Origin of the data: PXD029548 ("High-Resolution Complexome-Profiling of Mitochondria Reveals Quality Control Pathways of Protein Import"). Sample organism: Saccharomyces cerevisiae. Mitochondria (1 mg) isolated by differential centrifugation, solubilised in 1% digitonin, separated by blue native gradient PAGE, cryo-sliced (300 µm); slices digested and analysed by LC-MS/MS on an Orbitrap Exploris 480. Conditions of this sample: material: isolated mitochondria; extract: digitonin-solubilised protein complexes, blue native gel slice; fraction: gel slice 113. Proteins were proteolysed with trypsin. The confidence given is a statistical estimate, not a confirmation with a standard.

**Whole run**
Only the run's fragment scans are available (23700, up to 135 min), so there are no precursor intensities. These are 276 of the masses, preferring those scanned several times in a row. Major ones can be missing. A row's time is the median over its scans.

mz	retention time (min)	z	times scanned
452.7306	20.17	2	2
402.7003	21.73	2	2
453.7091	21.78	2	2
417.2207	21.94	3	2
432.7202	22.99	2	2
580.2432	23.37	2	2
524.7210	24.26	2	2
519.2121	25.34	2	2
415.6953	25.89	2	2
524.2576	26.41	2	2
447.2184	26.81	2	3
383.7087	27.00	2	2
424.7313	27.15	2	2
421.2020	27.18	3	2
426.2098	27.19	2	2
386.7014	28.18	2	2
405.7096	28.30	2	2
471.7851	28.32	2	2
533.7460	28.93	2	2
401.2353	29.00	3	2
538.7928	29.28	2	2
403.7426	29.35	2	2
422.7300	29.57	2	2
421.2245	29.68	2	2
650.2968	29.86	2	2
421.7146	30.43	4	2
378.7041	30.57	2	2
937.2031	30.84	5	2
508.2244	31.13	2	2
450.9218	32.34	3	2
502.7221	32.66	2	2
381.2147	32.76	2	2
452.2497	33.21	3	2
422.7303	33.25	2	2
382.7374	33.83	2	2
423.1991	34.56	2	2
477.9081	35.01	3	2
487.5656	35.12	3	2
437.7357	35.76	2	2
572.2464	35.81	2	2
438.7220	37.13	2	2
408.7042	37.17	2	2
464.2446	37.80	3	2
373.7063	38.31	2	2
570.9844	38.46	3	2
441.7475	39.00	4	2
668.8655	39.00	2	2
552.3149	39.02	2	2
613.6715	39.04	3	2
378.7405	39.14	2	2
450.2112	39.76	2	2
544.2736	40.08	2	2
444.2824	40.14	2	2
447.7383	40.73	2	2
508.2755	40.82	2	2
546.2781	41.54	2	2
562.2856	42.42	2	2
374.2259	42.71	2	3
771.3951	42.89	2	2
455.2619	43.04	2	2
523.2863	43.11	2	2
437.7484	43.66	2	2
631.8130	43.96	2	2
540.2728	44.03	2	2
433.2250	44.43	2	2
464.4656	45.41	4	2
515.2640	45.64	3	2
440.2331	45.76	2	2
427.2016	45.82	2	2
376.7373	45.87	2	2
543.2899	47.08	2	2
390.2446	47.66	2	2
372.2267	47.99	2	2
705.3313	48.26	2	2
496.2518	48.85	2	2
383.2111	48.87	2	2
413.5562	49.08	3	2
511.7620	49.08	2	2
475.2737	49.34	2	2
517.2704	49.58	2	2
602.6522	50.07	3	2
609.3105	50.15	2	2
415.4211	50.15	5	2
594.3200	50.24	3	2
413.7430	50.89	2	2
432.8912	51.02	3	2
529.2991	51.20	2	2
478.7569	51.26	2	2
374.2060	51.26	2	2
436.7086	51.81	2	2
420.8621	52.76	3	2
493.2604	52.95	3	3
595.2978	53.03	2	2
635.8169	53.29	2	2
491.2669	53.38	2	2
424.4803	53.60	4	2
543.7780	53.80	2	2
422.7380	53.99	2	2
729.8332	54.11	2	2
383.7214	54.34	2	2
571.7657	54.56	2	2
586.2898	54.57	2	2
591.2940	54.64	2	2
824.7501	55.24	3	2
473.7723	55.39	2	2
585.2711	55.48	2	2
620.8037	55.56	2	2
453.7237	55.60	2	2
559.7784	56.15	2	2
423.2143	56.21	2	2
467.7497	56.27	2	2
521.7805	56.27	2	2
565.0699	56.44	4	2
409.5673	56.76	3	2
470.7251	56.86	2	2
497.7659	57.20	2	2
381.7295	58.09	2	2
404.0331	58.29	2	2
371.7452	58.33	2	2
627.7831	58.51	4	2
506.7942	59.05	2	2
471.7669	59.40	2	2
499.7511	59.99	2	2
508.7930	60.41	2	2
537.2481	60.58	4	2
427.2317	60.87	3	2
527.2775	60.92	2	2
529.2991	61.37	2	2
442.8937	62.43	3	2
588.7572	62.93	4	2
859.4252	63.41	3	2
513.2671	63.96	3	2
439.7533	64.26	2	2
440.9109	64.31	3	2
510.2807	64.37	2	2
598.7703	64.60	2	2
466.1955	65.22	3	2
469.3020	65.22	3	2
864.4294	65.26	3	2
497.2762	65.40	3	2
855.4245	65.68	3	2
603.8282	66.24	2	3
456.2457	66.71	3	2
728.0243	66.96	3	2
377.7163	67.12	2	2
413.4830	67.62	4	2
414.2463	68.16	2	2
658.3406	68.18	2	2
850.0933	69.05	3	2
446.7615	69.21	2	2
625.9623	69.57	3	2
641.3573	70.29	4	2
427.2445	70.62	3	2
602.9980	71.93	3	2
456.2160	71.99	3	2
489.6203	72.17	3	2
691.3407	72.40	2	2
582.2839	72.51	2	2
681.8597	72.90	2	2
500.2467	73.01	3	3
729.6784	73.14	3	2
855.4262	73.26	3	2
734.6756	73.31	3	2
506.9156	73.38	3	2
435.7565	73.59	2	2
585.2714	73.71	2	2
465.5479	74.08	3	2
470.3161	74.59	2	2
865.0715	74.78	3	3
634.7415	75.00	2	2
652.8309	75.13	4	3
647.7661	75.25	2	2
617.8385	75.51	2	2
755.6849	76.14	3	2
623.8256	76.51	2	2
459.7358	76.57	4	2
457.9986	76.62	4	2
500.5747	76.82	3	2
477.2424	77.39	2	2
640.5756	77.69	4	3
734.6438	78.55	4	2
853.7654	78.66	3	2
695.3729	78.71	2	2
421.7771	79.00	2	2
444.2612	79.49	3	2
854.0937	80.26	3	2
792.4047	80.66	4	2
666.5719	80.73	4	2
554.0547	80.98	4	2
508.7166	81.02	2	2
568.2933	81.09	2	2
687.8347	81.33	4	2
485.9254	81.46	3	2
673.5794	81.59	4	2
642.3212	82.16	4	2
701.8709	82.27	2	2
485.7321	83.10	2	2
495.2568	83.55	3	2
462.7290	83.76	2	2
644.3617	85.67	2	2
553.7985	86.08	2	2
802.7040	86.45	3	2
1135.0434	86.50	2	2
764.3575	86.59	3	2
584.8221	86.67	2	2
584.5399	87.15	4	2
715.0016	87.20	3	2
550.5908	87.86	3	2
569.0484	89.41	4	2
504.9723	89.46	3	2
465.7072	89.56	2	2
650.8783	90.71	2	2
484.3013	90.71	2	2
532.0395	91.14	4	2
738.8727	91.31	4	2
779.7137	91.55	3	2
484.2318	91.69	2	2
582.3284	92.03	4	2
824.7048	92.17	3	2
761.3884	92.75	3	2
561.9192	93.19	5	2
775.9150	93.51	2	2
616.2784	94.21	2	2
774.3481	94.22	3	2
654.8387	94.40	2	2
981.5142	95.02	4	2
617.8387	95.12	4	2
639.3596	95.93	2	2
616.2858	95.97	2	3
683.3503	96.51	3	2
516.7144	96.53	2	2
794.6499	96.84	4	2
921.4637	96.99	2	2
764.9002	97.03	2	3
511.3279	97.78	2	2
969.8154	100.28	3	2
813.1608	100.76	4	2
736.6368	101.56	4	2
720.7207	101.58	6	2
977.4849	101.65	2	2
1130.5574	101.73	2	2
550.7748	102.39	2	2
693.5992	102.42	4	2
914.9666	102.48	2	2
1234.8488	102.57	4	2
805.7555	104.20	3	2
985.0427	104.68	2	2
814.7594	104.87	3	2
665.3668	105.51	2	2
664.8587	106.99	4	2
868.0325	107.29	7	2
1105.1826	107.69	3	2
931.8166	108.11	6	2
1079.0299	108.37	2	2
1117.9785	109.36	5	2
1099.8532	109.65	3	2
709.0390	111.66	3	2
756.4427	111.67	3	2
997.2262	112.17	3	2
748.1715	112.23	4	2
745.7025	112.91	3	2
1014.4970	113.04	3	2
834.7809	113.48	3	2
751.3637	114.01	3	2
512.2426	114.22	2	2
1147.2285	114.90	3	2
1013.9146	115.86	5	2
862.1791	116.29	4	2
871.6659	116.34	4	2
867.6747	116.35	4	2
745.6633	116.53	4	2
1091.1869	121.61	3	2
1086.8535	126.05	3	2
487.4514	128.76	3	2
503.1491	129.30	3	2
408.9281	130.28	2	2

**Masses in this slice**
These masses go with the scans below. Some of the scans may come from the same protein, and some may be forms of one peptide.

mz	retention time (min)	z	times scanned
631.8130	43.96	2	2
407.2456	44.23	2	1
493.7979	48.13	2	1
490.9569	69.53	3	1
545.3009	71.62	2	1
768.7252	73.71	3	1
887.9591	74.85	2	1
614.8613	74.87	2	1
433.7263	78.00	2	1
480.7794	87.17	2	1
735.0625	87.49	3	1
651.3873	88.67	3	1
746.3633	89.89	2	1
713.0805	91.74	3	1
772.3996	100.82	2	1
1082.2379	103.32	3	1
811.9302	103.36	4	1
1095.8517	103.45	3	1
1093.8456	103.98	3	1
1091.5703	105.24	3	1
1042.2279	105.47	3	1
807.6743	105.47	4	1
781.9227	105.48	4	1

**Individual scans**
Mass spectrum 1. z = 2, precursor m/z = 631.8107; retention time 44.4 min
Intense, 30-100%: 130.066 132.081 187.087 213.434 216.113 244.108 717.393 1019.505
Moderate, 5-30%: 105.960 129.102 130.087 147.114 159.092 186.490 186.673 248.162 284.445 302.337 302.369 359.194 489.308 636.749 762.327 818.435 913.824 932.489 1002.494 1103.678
Peptide call: GWSNTNNLQTK 99%
Peak annotations: 147.114 is y1 | 248.162 is y2 | 489.308 is y4 | 717.393 is y6 | 359.194 is y6 2+ | 818.435 is y7 | 932.489 is y8 | 1019.505 is y9 | 244.108 is b2 | 129.102 is y1-H2O | 130.087 is y1-NH3 | 1002.494 is y9-NH3 | 216.113 is a2 | 159.092 is Imm-W

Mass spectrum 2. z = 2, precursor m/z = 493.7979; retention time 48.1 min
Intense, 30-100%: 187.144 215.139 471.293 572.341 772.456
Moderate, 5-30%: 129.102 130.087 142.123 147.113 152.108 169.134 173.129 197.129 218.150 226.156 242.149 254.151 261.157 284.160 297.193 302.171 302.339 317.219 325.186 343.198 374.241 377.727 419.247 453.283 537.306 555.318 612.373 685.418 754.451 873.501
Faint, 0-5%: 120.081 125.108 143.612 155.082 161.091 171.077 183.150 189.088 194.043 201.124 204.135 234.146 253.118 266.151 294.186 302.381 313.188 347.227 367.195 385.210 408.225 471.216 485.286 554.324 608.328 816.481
Peptide call: ITSLTPGVAK 99%
Peak annotations: 147.113 is y1 | 218.150 is y2 | 317.219 is y3 | 374.241 is y4 | 471.293 is y5 | 572.341 is y6 | 685.418 is y7 | 772.456 is y8 | 873.501 is y9 | 215.139 is b2 | 302.171 is b3 | 129.102 is y1-H2O | 130.087 is y1-NH3 | 201.124 is y2-NH3 | 554.324 is y6-H2O | 555.318 is y6-NH3 | 754.451 is y8-H2O | 377.727 is y8-H2O 2+ | 197.129 is b2-H2O | 284.160 is b3-H2O | 187.144 is a2 | 485.286 is parent-NH3 2+ | 155.082 is internal-PG | 161.091 is internal-TS-CO | 171.077 is internal-TS-H2O | 189.088 is internal-TS | 254.151 is internal-PGV | 325.186 is internal-PGVA

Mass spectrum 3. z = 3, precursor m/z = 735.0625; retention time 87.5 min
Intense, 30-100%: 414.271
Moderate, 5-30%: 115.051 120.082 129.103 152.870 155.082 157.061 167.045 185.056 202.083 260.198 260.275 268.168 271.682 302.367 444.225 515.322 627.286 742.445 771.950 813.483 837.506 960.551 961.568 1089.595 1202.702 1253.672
Peptide call: SNTNNLQTKLEFANLTPGLK 90%
Peak annotations: 260.198 is y2 | 414.271 is y4 | 515.322 is y5 | 742.445 is y7 | 813.483 is y8 | 960.551 is y9 | 1089.595 is y10 | 202.083 is b2 | 129.103 is y1-H2O | 185.056 is b2-NH3 | 155.082 is internal-PG | 268.168 is internal-PGL | 120.082 is Imm-F

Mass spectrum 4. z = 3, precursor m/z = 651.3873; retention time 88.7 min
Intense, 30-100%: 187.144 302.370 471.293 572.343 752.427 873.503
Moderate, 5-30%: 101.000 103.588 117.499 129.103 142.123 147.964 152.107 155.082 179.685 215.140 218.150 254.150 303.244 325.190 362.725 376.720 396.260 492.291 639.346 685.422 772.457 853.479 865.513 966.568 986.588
Against scan 2, the neutral mass is about 965.56 Da heavier. Recurring here: that scan's b2, y2, y5, y6, y7, y8 and y9.
Peptide call: LTPGLKNELITSLTPGVAK 99%
Peak annotations: 218.150 is y2 | 471.293 is y5 | 572.343 is y6 | 685.422 is y7 | 772.457 is y8 | 873.503 is y9 | 986.588 is y10 | 215.140 is b2 | 362.725 is b7 2+ | 853.479 is b8 | 966.568 is b9 | 129.103 is y1-H2O | 187.144 is a2 | 155.082 is internal-PG | 254.150 is internal-PGV | 325.190 is internal-PGVA | 396.260 is internal-PGLK | 639.346 is internal-PGLKNE

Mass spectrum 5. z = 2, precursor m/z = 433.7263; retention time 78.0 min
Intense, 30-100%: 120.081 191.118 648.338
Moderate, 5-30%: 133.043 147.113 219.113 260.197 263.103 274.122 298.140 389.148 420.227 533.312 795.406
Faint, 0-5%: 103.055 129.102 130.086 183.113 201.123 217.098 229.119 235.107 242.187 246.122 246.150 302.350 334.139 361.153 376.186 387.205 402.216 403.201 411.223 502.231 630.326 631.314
Peptide call: AFDLC(cam)LK 99%
Peak annotations: 147.113 is y1 | 260.197 is y2 | 420.227 is y3 | 533.312 is y4 | 648.338 is y5 | 795.406 is y6 | 219.113 is b2 | 334.139 is b3 | 129.102 is y1-H2O | 130.086 is y1-NH3 | 242.187 is y2-H2O | 402.216 is y3-H2O | 403.201 is y3-NH3 | 630.326 is y5-H2O | 631.314 is y5-NH3 | 191.118 is a2 | 201.123 is internal-DL-CO | 229.119 is internal-DL | 235.107 is internal-FD-CO | 263.103 is internal-FD | 274.122 is internal-LC(cam) | 376.186 is internal-FDL | 387.205 is internal-LC(cam)L | 389.148 is internal-DLC(cam) | 502.231 is internal-DLC(cam)L | 120.081 is Imm-F | 133.043 is Imm-C(cam)

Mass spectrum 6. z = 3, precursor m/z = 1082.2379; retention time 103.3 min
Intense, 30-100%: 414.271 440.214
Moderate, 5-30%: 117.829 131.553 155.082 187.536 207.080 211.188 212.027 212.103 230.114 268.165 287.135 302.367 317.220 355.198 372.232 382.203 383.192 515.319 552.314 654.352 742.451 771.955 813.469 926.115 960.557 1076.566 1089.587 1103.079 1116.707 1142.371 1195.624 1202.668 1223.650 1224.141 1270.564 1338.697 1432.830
Compared with scan 3, the neutral mass is about 1041.53 Da heavier. The peaks in common include scan 3's y4, y5, y7, y8, y9 and y10.
Peptide call: QTGLGLTQGWSNTNNLQTKLEFANLTPGLK 90%
Peak annotations: 317.220 is y3 | 414.271 is y4 | 515.319 is y5 | 742.451 is y7 | 813.469 is y8 | 960.557 is y9 | 1089.587 is y10 | 1202.668 is y11 | 1223.650 is y22 2+ | 230.114 is b2 | 287.135 is b3 | 212.103 is b2-H2O | 382.203 is b4-H2O | 383.192 is b4-NH3 | 440.214 is b5-NH3 | 552.314 is b6-H2O | 654.352 is b7-NH3 | 1076.566 is parent-NH3 3+ | 155.082 is internal-PG | 268.165 is internal-PGL

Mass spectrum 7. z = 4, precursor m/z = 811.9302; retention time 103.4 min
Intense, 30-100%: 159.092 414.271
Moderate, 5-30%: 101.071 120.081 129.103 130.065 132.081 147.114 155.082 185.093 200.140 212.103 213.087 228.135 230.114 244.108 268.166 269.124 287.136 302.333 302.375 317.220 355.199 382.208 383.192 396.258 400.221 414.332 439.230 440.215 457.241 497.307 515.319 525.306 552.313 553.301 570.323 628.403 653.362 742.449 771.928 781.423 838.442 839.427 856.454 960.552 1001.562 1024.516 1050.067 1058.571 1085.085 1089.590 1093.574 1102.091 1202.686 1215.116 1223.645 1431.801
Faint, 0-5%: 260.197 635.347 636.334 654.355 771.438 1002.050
The same neutral mass as scan 6, in a different charge state and at about the same time. The peaks in common include that scan's y3, y4, y5, y7, y9, y10, y11 and y22 2+.
Peptide call: QTGLGLTQGWSNTNNLQTKLEFANLTPGLK 99%
Peak annotations: 147.114 is y1 | 260.197 is y2 | 317.220 is y3 | 414.271 is y4 | 515.319 is y5 | 628.403 is y6 | 742.449 is y7 | 960.552 is y9 | 1089.590 is y10 | 1202.686 is y11 | 1001.562 is y18 2+ | 1058.571 is y19 2+ | 1102.091 is y20 2+ | 1223.645 is y22 2+ | 230.114 is b2 | 287.136 is b3 | 400.221 is b4 | 457.241 is b5 | 570.323 is b6 | 856.454 is b9 | 129.103 is y1-H2O | 396.258 is y4-H2O | 497.307 is y5-H2O | 771.438 is y14-H2O 2+ | 771.928 is y14-NH3 2+ | 1050.067 is y19-NH3 2+ | 1093.574 is y20-NH3 2+ | 1215.116 is y22-NH3 2+ | 212.103 is b2-H2O | 213.087 is b2-NH3 | 269.124 is b3-H2O | 382.208 is b4-H2O | 383.192 is b4-NH3 | 439.230 is b5-H2O | 440.215 is b5-NH3 | 552.313 is b6-H2O | 553.301 is b6-NH3 | 653.362 is b7-H2O | 654.355 is b7-NH3 | 781.423 is b8-H2O | 838.442 is b9-H2O | 839.427 is b9-NH3 | 1024.516 is b10-H2O | 101.071 is a1 | 155.082 is internal-PG | 200.140 is internal-NL-CO | 228.135 is internal-NL | 244.108 is internal-GW | 268.166 is internal-PGL | 120.081 is Imm-F | 159.092 is Imm-W

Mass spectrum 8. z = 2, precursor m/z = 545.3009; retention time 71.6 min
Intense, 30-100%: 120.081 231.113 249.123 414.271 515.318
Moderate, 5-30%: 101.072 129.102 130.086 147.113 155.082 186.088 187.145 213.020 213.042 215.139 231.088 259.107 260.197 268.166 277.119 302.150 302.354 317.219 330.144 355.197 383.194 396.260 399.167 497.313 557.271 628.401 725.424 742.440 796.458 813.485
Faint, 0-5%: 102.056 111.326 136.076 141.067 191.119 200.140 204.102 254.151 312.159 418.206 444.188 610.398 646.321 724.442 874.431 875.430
Compared with scan 3, the neutral mass is about 1113.58 Da lighter. The peaks in common include scan 3's y2, y4, y5, y7 and y8.
Peptide call: EFANLTPGLK 99%
Peak annotations: 147.113 is y1 | 260.197 is y2 | 317.219 is y3 | 414.271 is y4 | 515.318 is y5 | 628.401 is y6 | 742.440 is y7 | 813.485 is y8 | 277.119 is b2 | 129.102 is y1-H2O | 130.086 is y1-NH3 | 396.260 is y4-H2O | 497.313 is y5-H2O | 610.398 is y6-H2O | 724.442 is y7-H2O | 725.424 is y7-NH3 | 796.458 is y8-NH3 | 259.107 is b2-H2O | 330.144 is b3-H2O | 444.188 is b4-H2O | 557.271 is b5-H2O | 102.056 is a1 | 249.123 is a2 | 155.082 is internal-PG | 186.088 is internal-AN | 187.145 is internal-LT-CO | 215.139 is internal-LT | 268.166 is internal-PGL | 120.081 is Imm-F

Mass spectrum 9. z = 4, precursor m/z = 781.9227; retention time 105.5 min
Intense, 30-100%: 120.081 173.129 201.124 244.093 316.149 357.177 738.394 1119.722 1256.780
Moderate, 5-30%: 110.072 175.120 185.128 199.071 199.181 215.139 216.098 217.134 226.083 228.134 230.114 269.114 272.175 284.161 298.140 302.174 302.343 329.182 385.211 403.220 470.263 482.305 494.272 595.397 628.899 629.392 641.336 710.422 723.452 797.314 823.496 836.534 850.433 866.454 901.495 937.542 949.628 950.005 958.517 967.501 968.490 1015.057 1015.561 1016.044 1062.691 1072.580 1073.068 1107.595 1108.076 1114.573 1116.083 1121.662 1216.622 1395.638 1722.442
Peptide call: NELITSLTPGVAKSAVLNTTFTQPFFTAR 90%
Peak annotations: 175.120 is y1 | 494.272 is y4 | 641.336 is y5 | 738.394 is y6 | 866.454 is y7 | 967.501 is y8 | 1114.573 is y9 | 244.093 is b2 | 357.177 is b3 | 470.263 is b4 | 226.083 is b2-H2O | 1107.595 is b11-H2O | 216.098 is a2 | 329.182 is a3 | 228.134 is internal-GVA | 403.220 is internal-TSLT | 120.081 is Imm-F

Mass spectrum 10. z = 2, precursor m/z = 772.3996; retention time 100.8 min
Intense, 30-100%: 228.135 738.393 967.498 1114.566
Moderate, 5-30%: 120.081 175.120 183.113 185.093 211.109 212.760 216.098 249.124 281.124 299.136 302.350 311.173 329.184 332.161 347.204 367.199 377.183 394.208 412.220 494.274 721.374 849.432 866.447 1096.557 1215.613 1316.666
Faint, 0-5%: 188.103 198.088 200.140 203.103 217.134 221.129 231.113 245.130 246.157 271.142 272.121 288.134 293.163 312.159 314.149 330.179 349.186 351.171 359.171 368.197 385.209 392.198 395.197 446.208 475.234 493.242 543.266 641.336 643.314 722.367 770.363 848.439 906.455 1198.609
Compared with scan 9, this peptide measures about 1580.88 Da lighter. Shared peaks include scan 9's y1, y4, y5, y6, y7, y8 and y9.
Peptide call: LNTTFTQPFFTAR 99%
Peak annotations: 175.120 is y1 | 246.157 is y2 | 347.204 is y3 | 494.274 is y4 | 641.336 is y5 | 738.393 is y6 | 866.447 is y7 | 967.498 is y8 | 1114.566 is y9 | 1215.613 is y10 | 1316.666 is y11 | 228.135 is b2 | 329.184 is b3 | 330.179 is y3-NH3 | 721.374 is y6-NH3 | 848.439 is y7-H2O | 849.432 is y7-NH3 | 1096.557 is y9-H2O | 211.109 is b2-NH3 | 311.173 is b3-H2O | 312.159 is b3-NH3 | 412.220 is b4-H2O | 200.140 is a2 | 185.093 is internal-TT-H2O | 188.103 is internal-NT-CO | 198.088 is internal-NT-H2O | 203.103 is internal-TT | 216.098 is internal-NT | 217.134 is internal-PF-CO | 221.129 is internal-TF-CO | 231.113 is internal-TF-H2O | 245.130 is internal-PF | 249.124 is internal-TF | 359.171 is internal-FTQ-H2O | 377.183 is internal-FTQ | 392.198 is internal-PFF | 493.242 is internal-PFFT | 120.081 is Imm-F

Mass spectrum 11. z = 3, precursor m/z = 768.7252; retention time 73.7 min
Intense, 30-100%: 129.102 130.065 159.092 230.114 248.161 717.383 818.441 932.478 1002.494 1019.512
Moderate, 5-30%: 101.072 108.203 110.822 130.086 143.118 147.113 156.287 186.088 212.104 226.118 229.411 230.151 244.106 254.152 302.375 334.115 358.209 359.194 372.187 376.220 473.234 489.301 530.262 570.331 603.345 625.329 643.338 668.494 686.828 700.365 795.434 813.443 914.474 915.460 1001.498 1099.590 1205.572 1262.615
Against scan 1, the neutral mass is about 1041.55 Da heavier. Shared peaks include that scan's y1, y2, y4, y6, y6 2+, y7, y8 and y9.
Peptide call: DKQTGLGLTQGWSNTNNLQTK 99%
Peak annotations: 147.113 is y1 | 248.161 is y2 | 376.220 is y3 | 489.301 is y4 | 603.345 is y5 | 717.383 is y6 | 359.194 is y6 2+ | 818.441 is y7 | 932.478 is y8 | 1019.512 is y9 | 1205.572 is y10 | 1262.615 is y11 | 372.187 is b3 | 473.234 is b4 | 530.262 is b5 | 643.338 is b6 | 700.365 is b7 | 813.443 is b8 | 1099.590 is b11 | 129.102 is y1-H2O | 130.086 is y1-NH3 | 230.151 is y2-H2O | 358.209 is y3-H2O | 914.474 is y8-H2O | 915.460 is y8-NH3 | 1001.498 is y9-H2O | 1002.494 is y9-NH3 | 686.828 is y12-H2O 2+ | 226.118 is b2-H2O | 625.329 is b6-H2O | 795.434 is b8-H2O | 186.088 is internal-QG | 212.104 is internal-QT-H2O | 230.114 is internal-QT | 244.106 is internal-GW | 101.072 is Imm-Q | 159.092 is Imm-W

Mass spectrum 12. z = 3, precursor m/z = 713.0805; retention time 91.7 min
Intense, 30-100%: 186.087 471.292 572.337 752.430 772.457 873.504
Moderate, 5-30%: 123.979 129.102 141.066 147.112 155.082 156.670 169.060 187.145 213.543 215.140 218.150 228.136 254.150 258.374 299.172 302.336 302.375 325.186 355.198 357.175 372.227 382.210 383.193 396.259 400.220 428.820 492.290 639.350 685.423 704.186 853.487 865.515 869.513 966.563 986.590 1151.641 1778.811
Relative to scan 4, this peptide measures about 185.08 Da heavier. Recurring here: scan 4's y2, y5, y6, y7, y8, y9 and y10. Shifted by that mass: that scan's b2 to 400.220 (b4 here), b9 to 1151.641 (b11 here).
Peptide call: ANLTPGLKNELITSLTPGVAK 99%
Peak annotations: 147.112 is y1 | 218.150 is y2 | 471.292 is y5 | 572.337 is y6 | 685.423 is y7 | 772.457 is y8 | 873.504 is y9 | 986.590 is y10 | 869.513 is y17 2+ | 186.087 is b2 | 299.172 is b3 | 400.220 is b4 | 1151.641 is b11 | 129.102 is y1-H2O | 169.060 is b2-NH3 | 382.210 is b4-H2O | 383.193 is b4-NH3 | 372.227 is a4 | 155.082 is internal-PG | 187.145 is internal-LT-CO | 215.140 is internal-LT | 228.136 is internal-NL | 254.150 is internal-PGV | 325.186 is internal-PGVA | 355.198 is internal-TPGV | 357.175 is internal-NEL | 396.259 is internal-PGLK | 639.350 is internal-PGLKNE

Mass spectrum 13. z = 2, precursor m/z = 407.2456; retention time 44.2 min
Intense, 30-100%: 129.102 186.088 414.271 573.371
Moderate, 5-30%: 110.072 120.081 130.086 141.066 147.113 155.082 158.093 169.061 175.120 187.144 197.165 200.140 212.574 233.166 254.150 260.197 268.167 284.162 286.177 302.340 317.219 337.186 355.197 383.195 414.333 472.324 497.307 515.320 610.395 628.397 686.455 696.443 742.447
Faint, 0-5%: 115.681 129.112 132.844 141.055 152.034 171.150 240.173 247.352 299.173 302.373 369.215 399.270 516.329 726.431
Against scan 8, the neutral mass is about 276.11 Da lighter. Recurring here: scan 8's y1, y2, y3, y4, y5 and y7.
Peptide call: ANLTPGLK 99%
Peak annotations: 147.113 is y1 | 260.197 is y2 | 317.219 is y3 | 414.271 is y4 | 515.320 is y5 | 742.447 is y7 | 186.088 is b2 | 299.173 is b3 | 129.102 is y1-H2O | 130.086 is y1-NH3 | 497.307 is y5-H2O | 610.395 is y6-H2O | 169.061 is b2-NH3 | 383.195 is b4-NH3 | 158.093 is a2 | 155.082 is internal-PG | 268.167 is internal-PGL | 369.215 is internal-LTPG

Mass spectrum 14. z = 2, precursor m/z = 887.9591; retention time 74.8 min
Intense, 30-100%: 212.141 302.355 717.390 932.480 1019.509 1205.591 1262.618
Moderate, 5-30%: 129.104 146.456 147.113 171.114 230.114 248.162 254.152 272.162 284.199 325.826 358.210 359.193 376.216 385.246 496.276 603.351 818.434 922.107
Relative to scan 1, the neutral mass is about 512.30 Da heavier. Recurring here: scan 1's y1, y2, y6, y7, y8 and y9.
Peptide call: LGLTQGWSNTNNLQTK 99%
Peak annotations: 147.113 is y1 | 248.162 is y2 | 376.216 is y3 | 603.351 is y5 | 717.390 is y6 | 818.434 is y7 | 932.480 is y8 | 1019.509 is y9 | 1205.591 is y10 | 1262.618 is y11 | 171.114 is b2 | 284.199 is b3 | 385.246 is b4 | 129.104 is y1-H2O | 358.210 is y3-H2O | 359.193 is y3-NH3 | 496.276 is b5-NH3 | 230.114 is internal-TQ | 254.152 is internal-GLT-H2O | 272.162 is internal-GLT

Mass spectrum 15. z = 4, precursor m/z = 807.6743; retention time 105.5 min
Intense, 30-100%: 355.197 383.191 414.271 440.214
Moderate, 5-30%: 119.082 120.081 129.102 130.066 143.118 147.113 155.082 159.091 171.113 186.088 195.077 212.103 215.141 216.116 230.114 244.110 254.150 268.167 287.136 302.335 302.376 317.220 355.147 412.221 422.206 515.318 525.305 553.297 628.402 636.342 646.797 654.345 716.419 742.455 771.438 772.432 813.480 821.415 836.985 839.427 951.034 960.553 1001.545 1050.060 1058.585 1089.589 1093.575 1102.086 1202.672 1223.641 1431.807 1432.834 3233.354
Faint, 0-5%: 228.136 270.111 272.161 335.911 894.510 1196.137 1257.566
Against scan 7, the neutral mass is about 17.02 Da lighter. Shared peaks include scan 7's y7, y9, y10, y11, y18 2+, y19 2+, y20 2+ and y22 2+. Shifted by that mass: that scan's b3 to 270.111, b4 to 383.191, b5 to 440.214, b6 to 553.297, b9 to 839.427.
Peptide call: (pyro)-QTGLGLTQGWSNTNNLQTKLEFANLTPGLK 99%
Peak annotations: 147.113 is y1 | 317.220 is y3 | 414.271 is y4 | 515.318 is y5 | 628.402 is y6 | 742.455 is y7 | 813.480 is y8 | 960.553 is y9 | 1089.589 is y10 | 1202.672 is y11 | 1431.807 is y13 | 716.419 is y13 2+ | 836.985 is y15 2+ | 951.034 is y17 2+ | 1001.545 is y18 2+ | 1058.585 is y19 2+ | 1102.086 is y20 2+ | 1223.641 is y22 2+ | 270.111 is b3 | 383.191 is b4 | 440.214 is b5 | 553.297 is b6 | 654.345 is b7 | 839.427 is b9 | 129.102 is y1-H2O | 771.438 is y14-H2O 2+ | 1050.060 is y19-NH3 2+ | 1093.575 is y20-NH3 2+ | 195.077 is b2-H2O | 422.206 is b5-H2O | 636.342 is b7-H2O | 821.415 is b9-H2O | 355.197 is a4 | 412.221 is a5 | 525.305 is a6 | 143.118 is internal-GL-CO | 155.082 is internal-PG | 171.113 is internal-GL | 186.088 is internal-QG | 212.103 is internal-TQ-H2O | 215.141 is internal-LT | 228.136 is internal-NL | 230.114 is internal-TQ | 244.110 is internal-GW | 254.150 is internal-TGL-H2O | 268.167 is internal-PGL | 272.161 is internal-TGL | 287.136 is internal-TQG | 120.081 is Imm-F | 159.091 is Imm-W

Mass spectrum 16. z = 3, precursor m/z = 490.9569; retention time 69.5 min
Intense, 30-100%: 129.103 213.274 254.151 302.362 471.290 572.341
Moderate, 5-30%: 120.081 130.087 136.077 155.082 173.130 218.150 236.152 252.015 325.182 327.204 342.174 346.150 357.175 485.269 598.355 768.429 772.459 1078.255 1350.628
Compared with scan 4, the neutral mass is about 481.29 Da lighter. Shared peaks include that scan's y2, y5, y6 and y8. Shifted by that mass: that scan's b9 to 485.269 (b4 here).
Peptide call: KNELITSLTPGVAK 90%
Peak annotations: 218.150 is y2 | 471.290 is y5 | 236.152 is y5 2+ | 572.341 is y6 | 772.459 is y8 | 485.269 is b4 | 598.355 is b5 | 129.103 is y1-H2O | 130.087 is y1-NH3 | 768.429 is b7-H2O | 155.082 is internal-PG | 254.151 is internal-PGV | 357.175 is internal-NEL

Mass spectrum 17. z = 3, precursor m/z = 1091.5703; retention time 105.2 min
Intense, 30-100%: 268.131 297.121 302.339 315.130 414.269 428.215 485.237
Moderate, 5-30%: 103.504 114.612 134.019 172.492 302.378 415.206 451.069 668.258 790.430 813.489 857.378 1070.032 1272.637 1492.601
Peptide call: (fo)-QTGLGLTQGWSNTNNLQTKLEFANLTPGLK 40%
Peak annotations: 414.269 is y4 | 813.489 is y8 | 315.130 is b3 | 428.215 is b4 | 485.237 is b5 | 297.121 is b3-H2O

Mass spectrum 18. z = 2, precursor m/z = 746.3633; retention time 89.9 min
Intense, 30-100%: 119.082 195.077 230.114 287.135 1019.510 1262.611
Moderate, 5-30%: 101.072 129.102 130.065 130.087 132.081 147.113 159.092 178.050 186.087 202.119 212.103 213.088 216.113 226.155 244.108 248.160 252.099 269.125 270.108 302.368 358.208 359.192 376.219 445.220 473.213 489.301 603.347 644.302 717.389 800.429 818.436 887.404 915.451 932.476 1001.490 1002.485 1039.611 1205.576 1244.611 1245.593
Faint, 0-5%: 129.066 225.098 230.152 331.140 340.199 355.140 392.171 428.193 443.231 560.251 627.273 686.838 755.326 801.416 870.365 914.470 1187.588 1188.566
Against scan 1, the neutral mass is about 229.11 Da heavier. Shared peaks include scan 1's y1, y2, y4, y6, y7, y8 and y9. Shifted by that mass: that scan's b2 to 473.213 (b4 here).
Peptide call: TQGWSNTNNLQTK 99%
Peak annotations: 147.113 is y1 | 248.160 is y2 | 376.219 is y3 | 489.301 is y4 | 603.347 is y5 | 717.389 is y6 | 818.436 is y7 | 932.476 is y8 | 1019.510 is y9 | 1262.611 is y11 | 230.114 is b2 | 287.135 is b3 | 473.213 is b4 | 560.251 is b5 | 129.102 is y1-H2O | 130.087 is y1-NH3 | 230.152 is y2-H2O | 358.208 is y3-H2O | 800.429 is y7-H2O | 801.416 is y7-NH3 | 914.470 is y8-H2O | 915.451 is y8-NH3 | 1002.485 is y9-NH3 | 1187.588 is y10-H2O | 1188.566 is y10-NH3 | 1244.611 is y11-H2O | 1245.593 is y11-NH3 | 686.838 is y12-H2O 2+ | 212.103 is b2-H2O | 213.088 is b2-NH3 | 269.125 is b3-H2O | 270.108 is b3-NH3 | 202.119 is a2 | 445.220 is a4 | 186.087 is internal-QG | 216.113 is internal-GW-CO | 244.108 is internal-GW | 331.140 is internal-GWS | 101.072 is Imm-Q | 159.092 is Imm-W

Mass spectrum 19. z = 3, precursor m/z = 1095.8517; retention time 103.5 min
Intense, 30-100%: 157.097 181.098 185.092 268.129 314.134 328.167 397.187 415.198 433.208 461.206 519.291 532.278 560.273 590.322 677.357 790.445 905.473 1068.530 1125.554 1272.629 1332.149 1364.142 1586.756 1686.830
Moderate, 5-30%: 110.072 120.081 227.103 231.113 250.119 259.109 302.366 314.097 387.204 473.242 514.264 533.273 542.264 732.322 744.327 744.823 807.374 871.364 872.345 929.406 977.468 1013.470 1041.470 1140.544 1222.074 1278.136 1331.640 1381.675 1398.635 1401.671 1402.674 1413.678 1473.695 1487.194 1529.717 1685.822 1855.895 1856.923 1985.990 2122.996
Peptide call: (fo)-SPTFVGDLTM(ox)AHEGIVGGAEFGYDISAGSISR 30%; else SPTFVGDLT(fo)M(ox)AHEGIVGGAEFGYDISAGSISR 15%; else SPT(fo)FVGDLTM(ox)AHEGIVGGAEFGYDISAGSISR 5%
Too few site-determining ions to place the modification firmly.
Peak annotations (first sequence): 519.291 is y5 | 590.322 is y6 | 677.357 is y7 | 790.445 is y8 | 905.473 is y9 | 1068.530 is y10 | 1125.554 is y11 | 1272.629 is y12 | 1401.671 is y13 | 1529.717 is y15 | 1586.756 is y16 | 1685.822 is y17 | 1855.895 is y19 | 314.134 is b3 | 461.206 is b4 | 560.273 is b5 | 732.322 is b7 | 744.327 is b14 2+ | 387.204 is y8-NH3 2+ | 542.264 is b5-H2O | 185.092 is a2 | 433.208 is a4 | 532.278 is a5 | 157.097 is internal-VG | 110.072 is Imm-H | 120.081 is Imm-F | 744.823 is b14 2+ 13C | 1402.674 is y13 13C | 1686.830 is y17 13C

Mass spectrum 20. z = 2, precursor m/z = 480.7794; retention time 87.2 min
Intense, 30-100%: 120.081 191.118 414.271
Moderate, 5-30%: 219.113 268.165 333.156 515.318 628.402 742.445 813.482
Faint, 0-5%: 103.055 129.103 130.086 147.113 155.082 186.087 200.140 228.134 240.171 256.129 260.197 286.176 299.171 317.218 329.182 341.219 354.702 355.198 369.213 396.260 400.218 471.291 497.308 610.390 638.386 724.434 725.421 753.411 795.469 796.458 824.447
Compared with scan 8, the neutral mass is about 129.04 Da lighter. Recurring here: scan 8's y1, y2, y3, y4, y5, y6, y7 and y8.
Peptide call: FANLTPGLK 99%
Peak annotations: 147.113 is y1 | 260.197 is y2 | 317.218 is y3 | 414.271 is y4 | 515.318 is y5 | 628.402 is y6 | 742.445 is y7 | 813.482 is y8 | 219.113 is b2 | 333.156 is b3 | 129.103 is y1-H2O | 130.086 is y1-NH3 | 396.260 is y4-H2O | 497.308 is y5-H2O | 610.390 is y6-H2O | 724.434 is y7-H2O | 725.421 is y7-NH3 | 795.469 is y8-H2O | 796.458 is y8-NH3 | 191.118 is a2 | 155.082 is internal-PG | 186.087 is internal-AN | 200.140 is internal-NL-CO | 228.134 is internal-NL | 256.129 is internal-TPG | 268.165 is internal-PGL | 299.171 is internal-ANL | 329.182 is internal-NLT | 369.213 is internal-LTPG | 400.218 is internal-ANLT | 120.081 is Imm-F

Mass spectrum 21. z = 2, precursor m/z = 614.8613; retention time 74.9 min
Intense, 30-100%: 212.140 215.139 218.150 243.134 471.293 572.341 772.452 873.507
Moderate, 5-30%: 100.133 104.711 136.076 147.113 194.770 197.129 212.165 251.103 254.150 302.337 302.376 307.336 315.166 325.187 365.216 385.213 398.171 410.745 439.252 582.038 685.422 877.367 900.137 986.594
Compared with scan 2, this peptide measures about 242.13 Da heavier. Recurring here: that scan's y1, y2, y5, y6, y7, y8 and y9.
Peptide call: ELITSLTPGVAK 99%
Peak annotations: 147.113 is y1 | 218.150 is y2 | 471.293 is y5 | 572.341 is y6 | 685.422 is y7 | 772.452 is y8 | 873.507 is y9 | 986.594 is y10 | 243.134 is b2 | 439.252 is b4-H2O | 215.139 is a2 | 254.150 is internal-PGV | 325.187 is internal-PGVA

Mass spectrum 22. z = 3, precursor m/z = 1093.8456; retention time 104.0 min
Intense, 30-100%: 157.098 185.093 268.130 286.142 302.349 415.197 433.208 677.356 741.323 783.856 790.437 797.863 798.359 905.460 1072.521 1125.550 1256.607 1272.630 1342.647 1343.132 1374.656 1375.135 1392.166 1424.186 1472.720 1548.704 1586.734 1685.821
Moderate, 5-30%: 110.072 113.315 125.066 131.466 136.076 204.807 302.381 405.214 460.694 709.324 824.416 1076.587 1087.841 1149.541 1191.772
Peptide call: SPTFVGDLTM(ox)AHEGIVGGAEFGYDISAGSISR plus a sodium ion in place of a proton (+21.982 Da), site not determined 40%
Peak annotations: 677.356 is y7 | 790.437 is y8 | 905.460 is y9 | 1125.550 is y11 | 1272.630 is y12 | 1472.720 is y14 | 1586.734 is y16 | 1685.821 is y17 | 1072.521 is y21 2+ | 1374.656 is y27 2+ | 1424.186 is y28 2+ | 185.093 is b2 | 286.142 is b3 | 433.208 is b4 | 741.323 is b14 2+ | 797.863 is b15 2+ | 1392.166 is y28-CH4SO 2+ | 268.130 is b3-H2O | 415.197 is b4-H2O | 157.098 is a2 | 405.214 is a4 | 1087.841 is parent-H2O 3+ | 110.072 is Imm-H | 136.076 is Imm-Y | 798.359 is b15 2+ 13C

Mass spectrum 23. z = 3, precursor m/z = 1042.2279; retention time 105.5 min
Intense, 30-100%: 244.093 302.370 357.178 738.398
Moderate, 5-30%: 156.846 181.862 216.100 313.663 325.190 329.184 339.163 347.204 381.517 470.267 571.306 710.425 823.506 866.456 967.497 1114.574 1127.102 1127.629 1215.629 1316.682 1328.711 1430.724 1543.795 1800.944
The same neutral mass as scan 9, in a different charge state and at about the same time. The peaks in common include scan 9's b2, b3, b4, y6, y7, y8 and y9.
Peptide call: NELITSLTPGVAKSAVLNTTFTQPFFTAR 99%
Peak annotations: 347.204 is y3 | 738.398 is y6 | 866.456 is y7 | 967.497 is y8 | 1114.574 is y9 | 1215.629 is y10 | 1316.682 is y11 | 1430.724 is y12 | 1543.795 is y13 | 1800.944 is y16 | 1127.102 is y21 2+ | 244.093 is b2 | 357.178 is b3 | 470.267 is b4 | 571.306 is b5 | 339.163 is b3-H2O | 216.100 is a2 | 329.184 is a3 | 325.190 is internal-PGVA

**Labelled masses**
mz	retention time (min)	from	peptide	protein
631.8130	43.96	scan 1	GWSNTNNLQTK	POR1
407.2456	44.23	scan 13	ANLTPGLK	POR1
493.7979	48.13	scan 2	ITSLTPGVAK	POR1
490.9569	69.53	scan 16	KNELITSLTPGVAK	POR1
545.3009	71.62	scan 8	EFANLTPGLK	POR1
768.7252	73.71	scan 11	DKQTGLGLTQGWSNTNNLQTK	POR1
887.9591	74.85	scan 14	LGLTQGWSNTNNLQTK	POR1
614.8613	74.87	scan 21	ELITSLTPGVAK	POR1
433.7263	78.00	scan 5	AFDLC(cam)LK	POR1
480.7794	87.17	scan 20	FANLTPGLK	POR1
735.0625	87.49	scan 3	SNTNNLQTKLEFANLTPGLK	POR1
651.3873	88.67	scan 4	LTPGLKNELITSLTPGVAK	POR1
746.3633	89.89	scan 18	TQGWSNTNNLQTK	POR1
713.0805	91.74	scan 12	ANLTPGLKNELITSLTPGVAK	POR1
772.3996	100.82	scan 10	LNTTFTQPFFTAR	POR1
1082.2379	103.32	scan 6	QTGLGLTQGWSNTNNLQTKLEFANLTPGLK	POR1
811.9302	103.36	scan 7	QTGLGLTQGWSNTNNLQTKLEFANLTPGLK	POR1
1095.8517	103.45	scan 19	(fo)-SPTFVGDLTM(ox)AHEGIVGGAEFGYDISAGSISR (only a guess)	POR1, if the peptide is right
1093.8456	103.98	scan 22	SPTFVGDLTM(ox)AHEGIVGGAEFGYDISAGSISR + a sodium ion in place of a proton (+21.982 Da) (site open) (only a guess)	POR1, if the peptide is right
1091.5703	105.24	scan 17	(fo)-QTGLGLTQGWSNTNNLQTKLEFANLTPGLK (only a guess)	POR1, if the peptide is right
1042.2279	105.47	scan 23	NELITSLTPGVAKSAVLNTTFTQPFFTAR	POR1
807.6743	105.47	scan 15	(pyro)-QTGLGLTQGWSNTNNLQTKLEFANLTPGLK	POR1
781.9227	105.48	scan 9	NELITSLTPGVAKSAVLNTTFTQPFFTAR	POR1

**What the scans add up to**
- Scans 1, 2, 3, 4, 5, 6, 7, 8, 9, 10, 11, 12, 13, 14, 15, 16, 18, 20, 21 and 23: 17 peptides of Non-selective voltage-gated ion channel 1 (POR1, P04840). These scans cover residues 64-124 and 126-132 of its 283 residues. Scans 17, 19 and 22 may belong here too.